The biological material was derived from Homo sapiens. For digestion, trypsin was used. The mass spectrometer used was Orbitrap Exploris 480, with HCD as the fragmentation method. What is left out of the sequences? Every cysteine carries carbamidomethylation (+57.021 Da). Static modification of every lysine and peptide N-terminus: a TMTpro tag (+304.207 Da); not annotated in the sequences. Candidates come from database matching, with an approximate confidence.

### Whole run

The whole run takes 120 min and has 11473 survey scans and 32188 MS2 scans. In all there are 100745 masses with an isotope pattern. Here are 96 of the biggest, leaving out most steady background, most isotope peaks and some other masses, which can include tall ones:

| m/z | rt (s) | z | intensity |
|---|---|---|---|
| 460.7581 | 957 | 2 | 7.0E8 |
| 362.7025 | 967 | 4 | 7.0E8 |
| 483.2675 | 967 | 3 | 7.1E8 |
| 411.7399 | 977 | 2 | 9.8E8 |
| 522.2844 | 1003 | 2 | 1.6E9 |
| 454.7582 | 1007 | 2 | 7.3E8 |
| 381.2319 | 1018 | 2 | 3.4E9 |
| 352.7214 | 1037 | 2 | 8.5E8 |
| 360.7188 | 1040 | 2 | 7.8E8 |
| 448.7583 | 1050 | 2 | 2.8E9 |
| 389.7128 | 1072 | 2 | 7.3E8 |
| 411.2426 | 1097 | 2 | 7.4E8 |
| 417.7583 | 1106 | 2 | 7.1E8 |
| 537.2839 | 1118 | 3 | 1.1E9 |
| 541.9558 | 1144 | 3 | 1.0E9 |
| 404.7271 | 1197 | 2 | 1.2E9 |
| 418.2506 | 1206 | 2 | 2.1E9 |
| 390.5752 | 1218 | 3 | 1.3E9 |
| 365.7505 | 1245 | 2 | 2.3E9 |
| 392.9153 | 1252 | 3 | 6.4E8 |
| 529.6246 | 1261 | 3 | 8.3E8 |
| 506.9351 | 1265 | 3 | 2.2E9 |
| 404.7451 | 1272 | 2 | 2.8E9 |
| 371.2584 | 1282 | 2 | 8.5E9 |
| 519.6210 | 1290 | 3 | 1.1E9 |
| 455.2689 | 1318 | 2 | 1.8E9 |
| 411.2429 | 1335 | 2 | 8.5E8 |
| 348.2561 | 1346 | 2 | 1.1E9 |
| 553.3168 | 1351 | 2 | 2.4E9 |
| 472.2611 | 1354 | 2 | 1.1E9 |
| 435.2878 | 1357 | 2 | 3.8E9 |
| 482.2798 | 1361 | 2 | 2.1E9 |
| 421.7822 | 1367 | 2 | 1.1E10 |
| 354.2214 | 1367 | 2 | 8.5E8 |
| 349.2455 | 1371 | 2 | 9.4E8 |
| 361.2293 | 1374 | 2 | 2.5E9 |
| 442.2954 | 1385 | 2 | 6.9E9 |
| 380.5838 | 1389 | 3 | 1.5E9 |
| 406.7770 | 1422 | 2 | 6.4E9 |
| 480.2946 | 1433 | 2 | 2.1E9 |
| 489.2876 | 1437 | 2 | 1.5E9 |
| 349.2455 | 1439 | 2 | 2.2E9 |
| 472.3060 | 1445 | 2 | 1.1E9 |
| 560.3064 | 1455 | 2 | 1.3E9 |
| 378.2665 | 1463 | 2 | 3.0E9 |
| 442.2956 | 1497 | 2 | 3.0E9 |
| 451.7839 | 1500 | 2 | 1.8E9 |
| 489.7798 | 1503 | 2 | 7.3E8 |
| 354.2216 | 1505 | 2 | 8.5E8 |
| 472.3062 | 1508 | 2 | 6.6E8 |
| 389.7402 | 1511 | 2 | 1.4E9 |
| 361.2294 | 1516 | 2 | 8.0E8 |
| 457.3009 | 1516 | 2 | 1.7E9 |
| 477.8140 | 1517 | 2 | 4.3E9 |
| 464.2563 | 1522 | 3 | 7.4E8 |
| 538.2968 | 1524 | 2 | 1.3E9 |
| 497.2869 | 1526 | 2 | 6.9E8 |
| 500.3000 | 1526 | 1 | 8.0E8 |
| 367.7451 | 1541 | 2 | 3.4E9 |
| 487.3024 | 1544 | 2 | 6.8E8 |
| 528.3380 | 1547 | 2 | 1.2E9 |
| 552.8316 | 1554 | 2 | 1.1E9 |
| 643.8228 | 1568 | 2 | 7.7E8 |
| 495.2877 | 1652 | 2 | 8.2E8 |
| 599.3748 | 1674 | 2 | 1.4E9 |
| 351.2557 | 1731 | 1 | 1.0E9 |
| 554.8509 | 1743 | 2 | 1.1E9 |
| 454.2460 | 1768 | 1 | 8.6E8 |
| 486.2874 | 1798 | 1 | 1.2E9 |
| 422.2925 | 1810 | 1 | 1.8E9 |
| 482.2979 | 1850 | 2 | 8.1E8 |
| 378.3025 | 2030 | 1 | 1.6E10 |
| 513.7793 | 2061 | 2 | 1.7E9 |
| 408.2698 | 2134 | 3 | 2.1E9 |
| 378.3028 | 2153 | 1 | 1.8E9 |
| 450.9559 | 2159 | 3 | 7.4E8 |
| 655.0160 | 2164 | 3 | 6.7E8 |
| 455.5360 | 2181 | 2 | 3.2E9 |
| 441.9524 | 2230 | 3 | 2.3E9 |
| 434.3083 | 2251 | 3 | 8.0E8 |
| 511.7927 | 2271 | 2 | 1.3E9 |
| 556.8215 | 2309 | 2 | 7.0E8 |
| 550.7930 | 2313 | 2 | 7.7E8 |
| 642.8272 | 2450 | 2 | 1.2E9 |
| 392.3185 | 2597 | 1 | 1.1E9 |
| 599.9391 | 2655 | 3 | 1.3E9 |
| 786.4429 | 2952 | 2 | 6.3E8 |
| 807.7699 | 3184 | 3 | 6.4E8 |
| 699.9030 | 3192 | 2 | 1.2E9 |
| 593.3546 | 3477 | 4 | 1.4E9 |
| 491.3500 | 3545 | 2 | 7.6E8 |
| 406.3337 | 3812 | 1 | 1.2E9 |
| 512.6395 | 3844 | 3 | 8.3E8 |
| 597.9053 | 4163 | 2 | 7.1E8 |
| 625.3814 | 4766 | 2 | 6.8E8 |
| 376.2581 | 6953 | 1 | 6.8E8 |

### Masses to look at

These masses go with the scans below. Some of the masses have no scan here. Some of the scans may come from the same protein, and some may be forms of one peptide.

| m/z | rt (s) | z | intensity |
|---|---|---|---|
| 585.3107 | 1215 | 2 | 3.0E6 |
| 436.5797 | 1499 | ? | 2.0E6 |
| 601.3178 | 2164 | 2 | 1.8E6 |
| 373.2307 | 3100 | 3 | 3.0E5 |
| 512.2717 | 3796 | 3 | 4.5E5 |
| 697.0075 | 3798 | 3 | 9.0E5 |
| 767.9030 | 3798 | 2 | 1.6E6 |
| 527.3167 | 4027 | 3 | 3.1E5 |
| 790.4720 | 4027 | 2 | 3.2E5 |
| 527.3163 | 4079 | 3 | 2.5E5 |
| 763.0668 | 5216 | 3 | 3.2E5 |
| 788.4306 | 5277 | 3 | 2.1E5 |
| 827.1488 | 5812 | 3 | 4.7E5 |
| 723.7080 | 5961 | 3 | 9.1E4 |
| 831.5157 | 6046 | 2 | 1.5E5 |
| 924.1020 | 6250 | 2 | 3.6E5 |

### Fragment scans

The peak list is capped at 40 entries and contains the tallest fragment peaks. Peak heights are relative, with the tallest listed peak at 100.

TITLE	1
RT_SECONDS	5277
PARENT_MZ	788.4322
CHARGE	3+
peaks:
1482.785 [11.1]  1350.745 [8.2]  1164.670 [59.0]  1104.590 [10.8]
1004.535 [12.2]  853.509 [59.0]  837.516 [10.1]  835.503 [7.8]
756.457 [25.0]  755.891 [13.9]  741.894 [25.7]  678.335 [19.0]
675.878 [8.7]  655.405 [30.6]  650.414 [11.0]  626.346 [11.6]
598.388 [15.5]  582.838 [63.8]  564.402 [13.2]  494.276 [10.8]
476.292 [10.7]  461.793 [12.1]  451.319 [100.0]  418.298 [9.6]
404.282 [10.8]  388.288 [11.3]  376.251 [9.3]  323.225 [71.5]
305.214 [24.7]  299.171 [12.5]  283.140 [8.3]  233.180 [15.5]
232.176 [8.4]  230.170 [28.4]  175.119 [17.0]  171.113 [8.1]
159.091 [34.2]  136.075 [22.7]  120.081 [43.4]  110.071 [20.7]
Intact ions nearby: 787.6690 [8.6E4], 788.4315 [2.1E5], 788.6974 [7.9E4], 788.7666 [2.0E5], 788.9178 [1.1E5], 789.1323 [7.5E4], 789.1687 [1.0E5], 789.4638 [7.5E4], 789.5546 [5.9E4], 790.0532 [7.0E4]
Assignment: RTIQFVDWCPTGFK, 99%
Protein: Tubulin alpha-1A chain (TUBA1A, Q71U36) (or a close relative)
Annotation:
| m/z | ion |
|---|---|
| 451.319 | y_1 |
| 582.838 | b_7²⁺ |
| 1164.670 | b_7 |
| 853.509 | y_5 |
| 120.081 | immonium F |
| 159.091 | immonium W |
| 655.405 | y_3 |
| 756.457 | y_4 |
| 305.214 | whole tag |
| 598.388 | y_2 |
| 755.891 | b_9²⁺ |
| 675.878 | b_8²⁺ |
| 1350.745 | b_8 |
| 835.503 | y_5-H2O |

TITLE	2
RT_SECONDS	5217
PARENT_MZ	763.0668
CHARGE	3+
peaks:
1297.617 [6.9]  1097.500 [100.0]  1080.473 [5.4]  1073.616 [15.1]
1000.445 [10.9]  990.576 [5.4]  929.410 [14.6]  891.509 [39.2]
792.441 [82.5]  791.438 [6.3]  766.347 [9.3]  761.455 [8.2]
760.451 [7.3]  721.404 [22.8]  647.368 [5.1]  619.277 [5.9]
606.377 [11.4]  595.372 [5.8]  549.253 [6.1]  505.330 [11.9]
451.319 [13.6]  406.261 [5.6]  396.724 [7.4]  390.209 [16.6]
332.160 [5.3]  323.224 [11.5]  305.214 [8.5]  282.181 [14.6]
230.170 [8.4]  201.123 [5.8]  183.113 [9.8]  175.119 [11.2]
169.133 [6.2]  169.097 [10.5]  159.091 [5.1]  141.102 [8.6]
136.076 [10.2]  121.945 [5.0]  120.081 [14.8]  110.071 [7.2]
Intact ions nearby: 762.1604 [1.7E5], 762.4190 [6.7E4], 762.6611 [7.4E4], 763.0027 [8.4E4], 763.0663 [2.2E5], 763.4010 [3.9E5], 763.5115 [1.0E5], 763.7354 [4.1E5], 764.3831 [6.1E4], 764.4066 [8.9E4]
Assignment: TVTN[Deamidated]AVVTVPAYFNDSQR, 99%
Protein: Heat shock cognate 71 kDa protein (HSPA8, P11142)
Annotation:
| m/z | ion |
|---|---|
| 1097.500 | y_9 |
| 792.441 | b_5 |
| 891.509 | b_6 |
| 721.404 | b_4 |
| 390.209 | y_3 |
| 1073.616 | b_8-H2O |
| 120.081 | immonium F |
| 929.410 | y_7 |
| 505.330 | b_2 |
| 606.377 | b_3 |
| 175.119 | y_1 |
| 1000.445 | y_8 |
| 169.097 | internal PA |
| 136.076 | immonium Y |
| 183.113 | internal VT-H2O |
| 766.347 | y_6 |
| 141.102 | internal PA-CO |
| 305.214 | whole tag |
| 1297.617 | y_11 |
| 549.253 | y_9²⁺ |
| 619.277 | y_5 |
| 201.123 | internal VT |
| 406.261 | b_1 |
| 1080.473 | y_9-NH3 |
| 990.576 | b_7 |
| 332.160 | internal PAY |

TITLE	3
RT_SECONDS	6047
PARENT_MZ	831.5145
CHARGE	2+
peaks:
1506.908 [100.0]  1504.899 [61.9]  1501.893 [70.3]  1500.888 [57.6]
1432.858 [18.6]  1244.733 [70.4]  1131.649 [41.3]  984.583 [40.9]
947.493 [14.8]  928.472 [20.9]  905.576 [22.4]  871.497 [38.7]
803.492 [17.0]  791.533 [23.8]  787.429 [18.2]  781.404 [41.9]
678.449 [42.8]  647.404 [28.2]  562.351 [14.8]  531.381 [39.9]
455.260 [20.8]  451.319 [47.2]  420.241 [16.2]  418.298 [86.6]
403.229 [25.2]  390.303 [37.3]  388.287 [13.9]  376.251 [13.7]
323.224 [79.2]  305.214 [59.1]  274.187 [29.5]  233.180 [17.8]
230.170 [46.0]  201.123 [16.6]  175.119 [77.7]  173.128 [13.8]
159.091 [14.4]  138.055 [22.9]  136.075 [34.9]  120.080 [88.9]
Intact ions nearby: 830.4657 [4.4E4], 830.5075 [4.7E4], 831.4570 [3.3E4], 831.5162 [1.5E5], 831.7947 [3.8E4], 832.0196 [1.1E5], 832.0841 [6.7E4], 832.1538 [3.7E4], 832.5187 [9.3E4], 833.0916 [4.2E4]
Assignment: ILFIGGITAPTVR, 99%
Protein: Phosphatidylserine synthase 1 (PTDSS1, P48651)
Annotation:
| m/z | ion |
|---|---|
| 120.080 | immonium F |
| 418.298 | b_1 |
| 175.119 | y_1 |
| 1244.733 | y_12 |
| 305.214 | whole tag |
| 678.449 | b_3 |
| 1131.649 | y_11 |
| 984.583 | y_10 |
| 531.381 | b_2 |
| 871.497 | y_9 |
| 390.303 | a_1 |
| 274.187 | y_2 |
| 791.533 | b_4 |
| 905.576 | b_6 |
| 455.260 | y_4-NH3 |
| 201.123 | internal TV |
| 173.128 | internal TV-CO |

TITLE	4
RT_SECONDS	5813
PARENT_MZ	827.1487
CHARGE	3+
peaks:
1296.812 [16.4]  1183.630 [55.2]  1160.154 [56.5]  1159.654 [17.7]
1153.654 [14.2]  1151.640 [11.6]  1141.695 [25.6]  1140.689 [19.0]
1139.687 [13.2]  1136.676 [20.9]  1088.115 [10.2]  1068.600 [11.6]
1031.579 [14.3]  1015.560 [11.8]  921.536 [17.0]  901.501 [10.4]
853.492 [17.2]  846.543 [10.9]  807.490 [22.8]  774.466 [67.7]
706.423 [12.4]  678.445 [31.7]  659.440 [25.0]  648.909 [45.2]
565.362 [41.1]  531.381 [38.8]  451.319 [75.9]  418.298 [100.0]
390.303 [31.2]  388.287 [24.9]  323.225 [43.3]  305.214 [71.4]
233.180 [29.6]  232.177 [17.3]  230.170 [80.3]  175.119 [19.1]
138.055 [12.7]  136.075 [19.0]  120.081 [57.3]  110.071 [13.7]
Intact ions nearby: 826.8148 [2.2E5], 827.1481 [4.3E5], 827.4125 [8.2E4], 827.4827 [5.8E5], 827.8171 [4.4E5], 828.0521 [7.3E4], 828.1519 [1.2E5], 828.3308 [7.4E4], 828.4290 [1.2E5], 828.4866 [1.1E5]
Assignment: LLQDFFN[Deamidated]GKELNK, 99%
Protein: Heat shock cognate 71 kDa protein (HSPA8, P11142) (or a close relative)
Annotation:
| m/z | ion |
|---|---|
| 418.298 | b_1 |
| 451.319 | y_1 |
| 305.214 | whole tag |
| 774.466 | b_4 |
| 120.081 | immonium F |
| 1183.630 | b_7 |
| 648.909 | y_6²⁺ |
| 565.362 | y_2 |
| 531.381 | b_2 |
| 678.445 | y_3 |
| 390.303 | a_1 |
| 659.440 | b_3 |
| 807.490 | y_4 |
| 853.492 | y_9²⁺ |
| 921.536 | b_5 |
| 1296.812 | y_6 |
| 1031.579 | y_12²⁺ |
| 706.423 | y_7²⁺ |
| 1068.600 | b_6 |
| 901.501 | b_10²⁺ |

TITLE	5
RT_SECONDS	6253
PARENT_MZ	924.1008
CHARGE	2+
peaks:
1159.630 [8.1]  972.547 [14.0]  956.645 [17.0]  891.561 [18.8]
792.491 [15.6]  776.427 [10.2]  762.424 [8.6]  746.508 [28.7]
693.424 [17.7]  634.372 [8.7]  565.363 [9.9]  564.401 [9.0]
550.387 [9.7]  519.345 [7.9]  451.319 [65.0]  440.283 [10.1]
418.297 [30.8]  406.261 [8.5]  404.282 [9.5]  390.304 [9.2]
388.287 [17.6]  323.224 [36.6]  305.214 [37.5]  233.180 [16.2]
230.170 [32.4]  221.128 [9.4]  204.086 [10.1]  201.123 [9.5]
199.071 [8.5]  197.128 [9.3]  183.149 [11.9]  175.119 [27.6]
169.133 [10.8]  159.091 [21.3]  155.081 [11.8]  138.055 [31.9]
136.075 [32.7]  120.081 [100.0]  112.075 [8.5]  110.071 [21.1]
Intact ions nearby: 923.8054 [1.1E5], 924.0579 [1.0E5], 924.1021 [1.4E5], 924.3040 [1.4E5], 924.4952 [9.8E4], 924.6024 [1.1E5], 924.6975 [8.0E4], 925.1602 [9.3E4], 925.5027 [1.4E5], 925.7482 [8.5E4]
Assignment: IFQVVPIPVVK, 99%
Protein: Cell migration-inducing and hyaluronan-binding protein (CEMIP, Q8WUJ3)
Annotation:
| m/z | ion |
|---|---|
| 120.081 | immonium F |
| 451.319 | y_1 |
| 305.214 | whole tag |
| 418.297 | b_1 |
| 746.508 | y_4 |
| 891.561 | b_5 |
| 693.424 | b_3 |
| 956.645 | y_6 |
| 792.491 | b_4 |
| 169.133 | internal VP-CO |
| 565.363 | b_2 |
| 550.387 | y_2 |
| 197.128 | internal VP |
| 390.304 | a_1 |

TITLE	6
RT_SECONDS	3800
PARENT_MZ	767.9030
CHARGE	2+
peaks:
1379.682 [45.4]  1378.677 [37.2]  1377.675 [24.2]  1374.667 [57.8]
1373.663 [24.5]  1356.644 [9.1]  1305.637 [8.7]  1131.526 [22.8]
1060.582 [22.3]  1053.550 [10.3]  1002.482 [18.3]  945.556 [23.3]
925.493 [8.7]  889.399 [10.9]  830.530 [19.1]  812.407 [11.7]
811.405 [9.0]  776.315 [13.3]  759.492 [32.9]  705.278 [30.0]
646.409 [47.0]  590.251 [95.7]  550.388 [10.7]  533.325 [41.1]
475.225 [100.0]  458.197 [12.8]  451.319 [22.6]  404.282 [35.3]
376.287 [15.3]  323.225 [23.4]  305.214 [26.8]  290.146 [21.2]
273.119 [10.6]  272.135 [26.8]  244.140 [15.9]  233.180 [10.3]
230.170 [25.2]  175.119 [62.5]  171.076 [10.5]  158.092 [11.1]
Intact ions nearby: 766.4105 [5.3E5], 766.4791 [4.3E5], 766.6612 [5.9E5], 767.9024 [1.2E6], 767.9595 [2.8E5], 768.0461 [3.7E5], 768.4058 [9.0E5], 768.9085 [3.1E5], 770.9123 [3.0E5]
Assignment: VEIIAN[Deamidated]DQGN[Deamidated]R, 85%; or VEILAN[Deamidated]DQGN[Deamidated]R, 10%
Protein: Heat shock cognate 71 kDa protein (HSPA8, P11142) (or a close relative)
Annotation under the best match:
| m/z | ion |
|---|---|
| 475.225 | y_4 |
| 590.251 | y_5 |
| 175.119 | y_1 |
| 646.409 | b_3 |
| 533.325 | b_2 |
| 404.282 | b_1 |
| 759.492 | b_4 |
| 705.278 | y_6 |
| 272.135 | y_2-H2O |
| 305.214 | whole tag |
| 945.556 | b_6 |
| 1131.526 | y_10 |
| 1060.582 | b_7 |
| 290.146 | y_2 |
| 830.530 | b_5 |
| 1002.482 | y_9 |
| 376.287 | a_1 |
| 776.315 | y_7 |
| 458.197 | y_4-NH3 |
| 158.092 | y_1-NH3 |
| 889.399 | y_8 |
| 273.119 | y_2-NH3 |

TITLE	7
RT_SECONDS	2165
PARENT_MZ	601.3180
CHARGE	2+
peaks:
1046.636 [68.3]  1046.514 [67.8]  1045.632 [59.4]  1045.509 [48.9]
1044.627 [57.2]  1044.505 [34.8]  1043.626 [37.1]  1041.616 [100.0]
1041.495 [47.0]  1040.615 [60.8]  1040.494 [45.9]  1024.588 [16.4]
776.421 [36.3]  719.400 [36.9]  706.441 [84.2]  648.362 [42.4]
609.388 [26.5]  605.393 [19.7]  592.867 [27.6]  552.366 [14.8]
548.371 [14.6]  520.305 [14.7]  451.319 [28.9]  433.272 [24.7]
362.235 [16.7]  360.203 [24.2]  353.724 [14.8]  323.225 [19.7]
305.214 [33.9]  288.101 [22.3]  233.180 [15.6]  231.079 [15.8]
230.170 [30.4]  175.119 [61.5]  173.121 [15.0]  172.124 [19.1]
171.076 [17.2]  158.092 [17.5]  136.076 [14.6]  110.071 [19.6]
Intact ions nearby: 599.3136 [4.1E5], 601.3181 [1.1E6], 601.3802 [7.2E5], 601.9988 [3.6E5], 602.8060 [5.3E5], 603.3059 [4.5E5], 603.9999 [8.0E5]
Assignment: IQGTCYR, 35%; or LCYTAGGR, 10%; or anything else, 55%
Protein: Beta-defensin 1 (DEFB1, P60022), if the peptide is right
Annotation under the best match:
| m/z | ion |
|---|---|
| 175.119 | y_1 |
| 305.214 | whole tag |
| 158.092 | y_1-NH3 |
| 136.076 | immonium Y |

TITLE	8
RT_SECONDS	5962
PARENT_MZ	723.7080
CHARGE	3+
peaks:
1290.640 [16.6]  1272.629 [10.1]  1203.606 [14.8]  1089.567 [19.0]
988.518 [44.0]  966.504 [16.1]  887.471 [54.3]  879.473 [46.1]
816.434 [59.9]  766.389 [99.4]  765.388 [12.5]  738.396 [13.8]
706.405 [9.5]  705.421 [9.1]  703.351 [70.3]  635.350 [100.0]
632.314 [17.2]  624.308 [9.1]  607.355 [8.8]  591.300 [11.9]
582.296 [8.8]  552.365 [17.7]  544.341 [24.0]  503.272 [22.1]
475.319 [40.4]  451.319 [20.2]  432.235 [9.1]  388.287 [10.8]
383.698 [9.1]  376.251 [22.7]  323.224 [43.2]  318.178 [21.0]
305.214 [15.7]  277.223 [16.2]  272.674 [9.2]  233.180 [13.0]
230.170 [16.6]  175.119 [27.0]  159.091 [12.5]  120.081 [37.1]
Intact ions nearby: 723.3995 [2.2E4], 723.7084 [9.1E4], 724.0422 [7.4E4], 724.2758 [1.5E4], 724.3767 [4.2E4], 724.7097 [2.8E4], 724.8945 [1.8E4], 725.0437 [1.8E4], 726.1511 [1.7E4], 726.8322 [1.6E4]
Assignment: AVCMLSNTTAIAEAWAR, 99%
Protein: Tubulin alpha-1A chain (TUBA1A, Q71U36) (or a close relative)
Annotation:
| m/z | ion |
|---|---|
| 635.350 | b_3 |
| 766.389 | b_4 |
| 703.351 | y_6 |
| 816.434 | y_7 |
| 887.471 | y_8 |
| 879.473 | b_5 |
| 988.518 | y_9 |
| 475.319 | b_2 |
| 175.119 | y_1 |
| 376.251 | b_1 |
| 503.272 | y_4 |
| 1089.567 | y_10 |
| 632.314 | y_5 |
| 1290.640 | y_12 |
| 966.504 | b_6 |
| 305.214 | whole tag |
| 1203.606 | y_11 |
| 738.396 | a_4 |
| 159.091 | immonium W |
| 1272.629 | y_12-H2O |
| 432.235 | y_3 |
| 607.355 | a_3 |

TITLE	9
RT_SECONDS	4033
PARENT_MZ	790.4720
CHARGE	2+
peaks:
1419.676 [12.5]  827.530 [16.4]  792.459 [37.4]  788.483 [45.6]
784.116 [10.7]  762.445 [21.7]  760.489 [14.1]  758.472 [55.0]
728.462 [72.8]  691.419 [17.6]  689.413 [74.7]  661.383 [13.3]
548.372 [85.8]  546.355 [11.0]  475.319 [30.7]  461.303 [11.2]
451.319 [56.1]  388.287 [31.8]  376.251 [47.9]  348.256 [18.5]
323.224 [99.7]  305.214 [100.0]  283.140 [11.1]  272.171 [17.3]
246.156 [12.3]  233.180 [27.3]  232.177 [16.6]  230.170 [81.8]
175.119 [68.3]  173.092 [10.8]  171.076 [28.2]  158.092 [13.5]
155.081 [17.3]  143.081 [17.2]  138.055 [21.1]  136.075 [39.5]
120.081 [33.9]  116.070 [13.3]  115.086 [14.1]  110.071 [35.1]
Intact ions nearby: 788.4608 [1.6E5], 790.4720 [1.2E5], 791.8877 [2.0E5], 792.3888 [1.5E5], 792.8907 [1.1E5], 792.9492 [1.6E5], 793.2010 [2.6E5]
Assignment: AVVDVPM[Oxidation]PK, 99%
Protein: Cell migration-inducing and hyaluronan-binding protein (CEMIP, Q8WUJ3)
Annotation:
| m/z | ion |
|---|---|
| 305.214 | whole tag |
| 548.372 | y_2 |
| 689.413 | b_4 |
| 728.462 | y_4-CH4SO |
| 451.319 | y_1 |
| 758.472 | precursor-CH4SO²⁺ |
| 376.251 | b_1 |
| 788.483 | b_5 |
| 792.459 | y_4 |
| 475.319 | b_2 |
| 348.256 | a_1 |
| 827.530 | y_5-CH4SO |
| 760.489 | a_5 |

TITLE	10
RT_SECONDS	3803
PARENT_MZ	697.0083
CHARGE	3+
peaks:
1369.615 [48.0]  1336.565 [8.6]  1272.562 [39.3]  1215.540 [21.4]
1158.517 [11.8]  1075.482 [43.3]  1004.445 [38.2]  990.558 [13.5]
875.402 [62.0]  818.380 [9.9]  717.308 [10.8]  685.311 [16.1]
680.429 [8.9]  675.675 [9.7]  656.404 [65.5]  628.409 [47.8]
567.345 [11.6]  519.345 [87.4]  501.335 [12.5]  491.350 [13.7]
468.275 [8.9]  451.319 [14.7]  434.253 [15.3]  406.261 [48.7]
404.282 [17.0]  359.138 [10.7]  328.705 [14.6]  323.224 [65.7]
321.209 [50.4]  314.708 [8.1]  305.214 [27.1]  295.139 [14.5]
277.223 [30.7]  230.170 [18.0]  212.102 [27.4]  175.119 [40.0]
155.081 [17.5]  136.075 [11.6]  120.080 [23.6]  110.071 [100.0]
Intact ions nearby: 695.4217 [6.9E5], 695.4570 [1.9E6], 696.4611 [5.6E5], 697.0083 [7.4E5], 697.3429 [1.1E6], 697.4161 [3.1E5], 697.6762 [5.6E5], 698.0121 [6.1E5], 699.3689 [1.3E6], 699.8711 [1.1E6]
Assignment: TLHPGGM[Oxidation]AEGGYFFER, 99%
Protein: Cell migration-inducing and hyaluronan-binding protein (CEMIP, Q8WUJ3)
Annotation:
| m/z | ion |
|---|---|
| 110.071 | immonium H |
| 519.345 | b_2 |
| 656.404 | b_3 |
| 875.402 | y_7 |
| 406.261 | b_1 |
| 1369.615 | y_13-CH4SO |
| 628.409 | a_3 |
| 1075.482 | y_9 |
| 175.119 | y_1 |
| 1272.562 | y_12-CH4SO |
| 1004.445 | y_8 |
| 212.102 | internal PGG |
| 305.214 | whole tag |
| 120.080 | immonium F |
| 1215.540 | y_11-CH4SO |
| 155.081 | internal PG |
| 685.311 | y_13-CH4SO²⁺ |
| 434.253 | b_6²⁺ |
| 328.705 | b_3²⁺ |
| 491.350 | a_2 |
| 501.335 | b_2-H2O |
| 1158.517 | y_10-CH4SO |
| 136.075 | immonium Y |
| 717.308 | y_13²⁺ |
| 359.138 | internal PGGM[Oxidation] |
| 818.380 | y_6 |
| 675.675 | precursor-CH4SO³⁺ |
| 1336.565 | y_12 |

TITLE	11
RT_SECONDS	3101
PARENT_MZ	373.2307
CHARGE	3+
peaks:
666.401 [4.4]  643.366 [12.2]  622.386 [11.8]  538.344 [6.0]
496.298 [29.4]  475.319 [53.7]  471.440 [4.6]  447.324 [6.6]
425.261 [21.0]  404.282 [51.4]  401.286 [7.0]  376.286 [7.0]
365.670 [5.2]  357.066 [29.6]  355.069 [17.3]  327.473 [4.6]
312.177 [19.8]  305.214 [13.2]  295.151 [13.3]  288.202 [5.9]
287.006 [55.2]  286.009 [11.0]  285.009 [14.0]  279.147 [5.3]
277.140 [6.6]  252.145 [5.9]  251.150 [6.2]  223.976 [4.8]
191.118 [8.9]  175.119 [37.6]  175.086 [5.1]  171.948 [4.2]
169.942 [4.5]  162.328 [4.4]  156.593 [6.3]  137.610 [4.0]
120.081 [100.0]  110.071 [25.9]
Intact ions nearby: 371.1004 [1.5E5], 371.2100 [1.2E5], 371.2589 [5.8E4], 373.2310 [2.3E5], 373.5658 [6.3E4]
Assignment: VAFALHR, 90%
Protein: WASH complex subunit 5 (WASHC5, Q12768)
Annotation:
| m/z | ion |
|---|---|
| 120.081 | immonium F |
| 475.319 | b_2 |
| 404.282 | b_1 |
| 175.119 | y_1 |
| 496.298 | y_4 |
| 110.071 | immonium H |
| 425.261 | y_3 |
| 312.177 | y_2 |
| 295.151 | y_2-NH3 |
| 305.214 | whole tag |
| 643.366 | y_5 |
| 622.386 | b_3 |
| 376.286 | a_1 |
| 447.324 | a_2 |
| 156.593 | y_2²⁺ |
| 251.150 | internal LH |

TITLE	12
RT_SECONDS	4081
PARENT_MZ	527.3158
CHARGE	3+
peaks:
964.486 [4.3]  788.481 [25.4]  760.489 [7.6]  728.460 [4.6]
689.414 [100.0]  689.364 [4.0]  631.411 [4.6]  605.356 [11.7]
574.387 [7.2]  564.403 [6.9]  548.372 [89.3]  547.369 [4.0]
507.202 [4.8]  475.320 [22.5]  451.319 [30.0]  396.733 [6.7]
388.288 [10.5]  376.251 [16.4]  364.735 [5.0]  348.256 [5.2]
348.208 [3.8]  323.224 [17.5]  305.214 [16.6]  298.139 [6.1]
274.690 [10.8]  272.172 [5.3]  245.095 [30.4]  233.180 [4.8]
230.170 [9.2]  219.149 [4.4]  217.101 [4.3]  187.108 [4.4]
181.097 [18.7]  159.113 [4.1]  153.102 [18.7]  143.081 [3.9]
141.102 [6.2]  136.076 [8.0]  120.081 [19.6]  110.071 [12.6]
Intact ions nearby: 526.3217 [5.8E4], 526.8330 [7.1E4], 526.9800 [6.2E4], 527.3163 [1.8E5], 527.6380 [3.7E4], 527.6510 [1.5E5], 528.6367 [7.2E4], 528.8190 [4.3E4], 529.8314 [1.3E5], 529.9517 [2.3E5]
Same neutral mass as scan 9, at another charge. Shared peaks include that scan's b_1, b_2, b_4, b_5, y_1 and y_2.
Assignment: AVVDVPM[Oxidation]PK, 99%
Protein: Cell migration-inducing and hyaluronan-binding protein (CEMIP, Q8WUJ3)
Annotation:
| m/z | ion |
|---|---|
| 689.414 | b_4 |
| 548.372 | y_2 |
| 245.095 | internal PM[Oxidation] |
| 451.319 | y_1 |
| 788.481 | b_5 |
| 475.320 | b_2 |
| 305.214 | whole tag |
| 376.251 | b_1 |
| 274.690 | y_2²⁺ |
| 760.489 | a_5 |
| 574.387 | b_3 |
| 396.733 | y_4²⁺ |
| 348.256 | a_1 |
| 364.735 | y_4-CH4SO²⁺ |
| 728.460 | y_4-CH4SO |
| 631.411 | y_3-CH4SO |
| 217.101 | internal PM[Oxidation]-CO |
| 348.208 | y_3²⁺ |

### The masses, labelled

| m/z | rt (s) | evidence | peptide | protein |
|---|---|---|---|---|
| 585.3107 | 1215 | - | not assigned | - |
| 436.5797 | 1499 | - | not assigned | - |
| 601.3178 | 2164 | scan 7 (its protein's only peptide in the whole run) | IQGTCYR (only a guess) | DEFB1, if the peptide is right (rests on one peptide) |
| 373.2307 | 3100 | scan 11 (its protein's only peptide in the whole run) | VAFALHR | WASHC5 (rests on one peptide) |
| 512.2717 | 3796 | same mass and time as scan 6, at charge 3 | VEIIAN[Deamidated]DQGN[Deamidated]R | HSPA8 (or a close relative) |
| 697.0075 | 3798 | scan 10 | TLHPGGM[Oxidation]AEGGYFFER | CEMIP |
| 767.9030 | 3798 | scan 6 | VEIIAN[Deamidated]DQGN[Deamidated]R | HSPA8 (or a close relative) |
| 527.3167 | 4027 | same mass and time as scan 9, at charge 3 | AVVDVPM[Oxidation]PK | CEMIP |
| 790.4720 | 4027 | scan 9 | AVVDVPM[Oxidation]PK | CEMIP |
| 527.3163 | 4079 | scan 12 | AVVDVPM[Oxidation]PK | CEMIP |
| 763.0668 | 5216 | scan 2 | TVTN[Deamidated]AVVTVPAYFNDSQR | HSPA8 |
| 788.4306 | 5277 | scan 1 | RTIQFVDWCPTGFK | TUBA1A (or a close relative) |
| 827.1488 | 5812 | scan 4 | LLQDFFN[Deamidated]GKELNK | HSPA8 (or a close relative) |
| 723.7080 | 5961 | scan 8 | AVCMLSNTTAIAEAWAR | TUBA1A (or a close relative) |
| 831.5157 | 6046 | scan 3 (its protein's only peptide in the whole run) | ILFIGGITAPTVR | PTDSS1 (rests on one peptide) |
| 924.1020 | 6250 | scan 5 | IFQVVPIPVVK | CEMIP |

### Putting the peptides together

- Scans 1 and 8: 2 peptides of Tubulin alpha-1A chain (TUBA1A, Q71U36). These scans cover residues 339-352 and 374-390 of its 451 residues. Each could also come from a close relative.
- Scans 2, 4 and 6: 3 peptides of Heat shock cognate 71 kDa protein (HSPA8, P11142). These scans cover residues 26-36, 138-155 and 349-361 of its 646 residues. 2 of the peptides could also come from a close relative.
- Scans 5, 9, 10 and 12: 3 peptides of Cell migration-inducing and hyaluronan-binding protein (CEMIP, Q8WUJ3). These scans cover residues 167-182, 1189-1197 and 1347-1357 of its 1361 residues.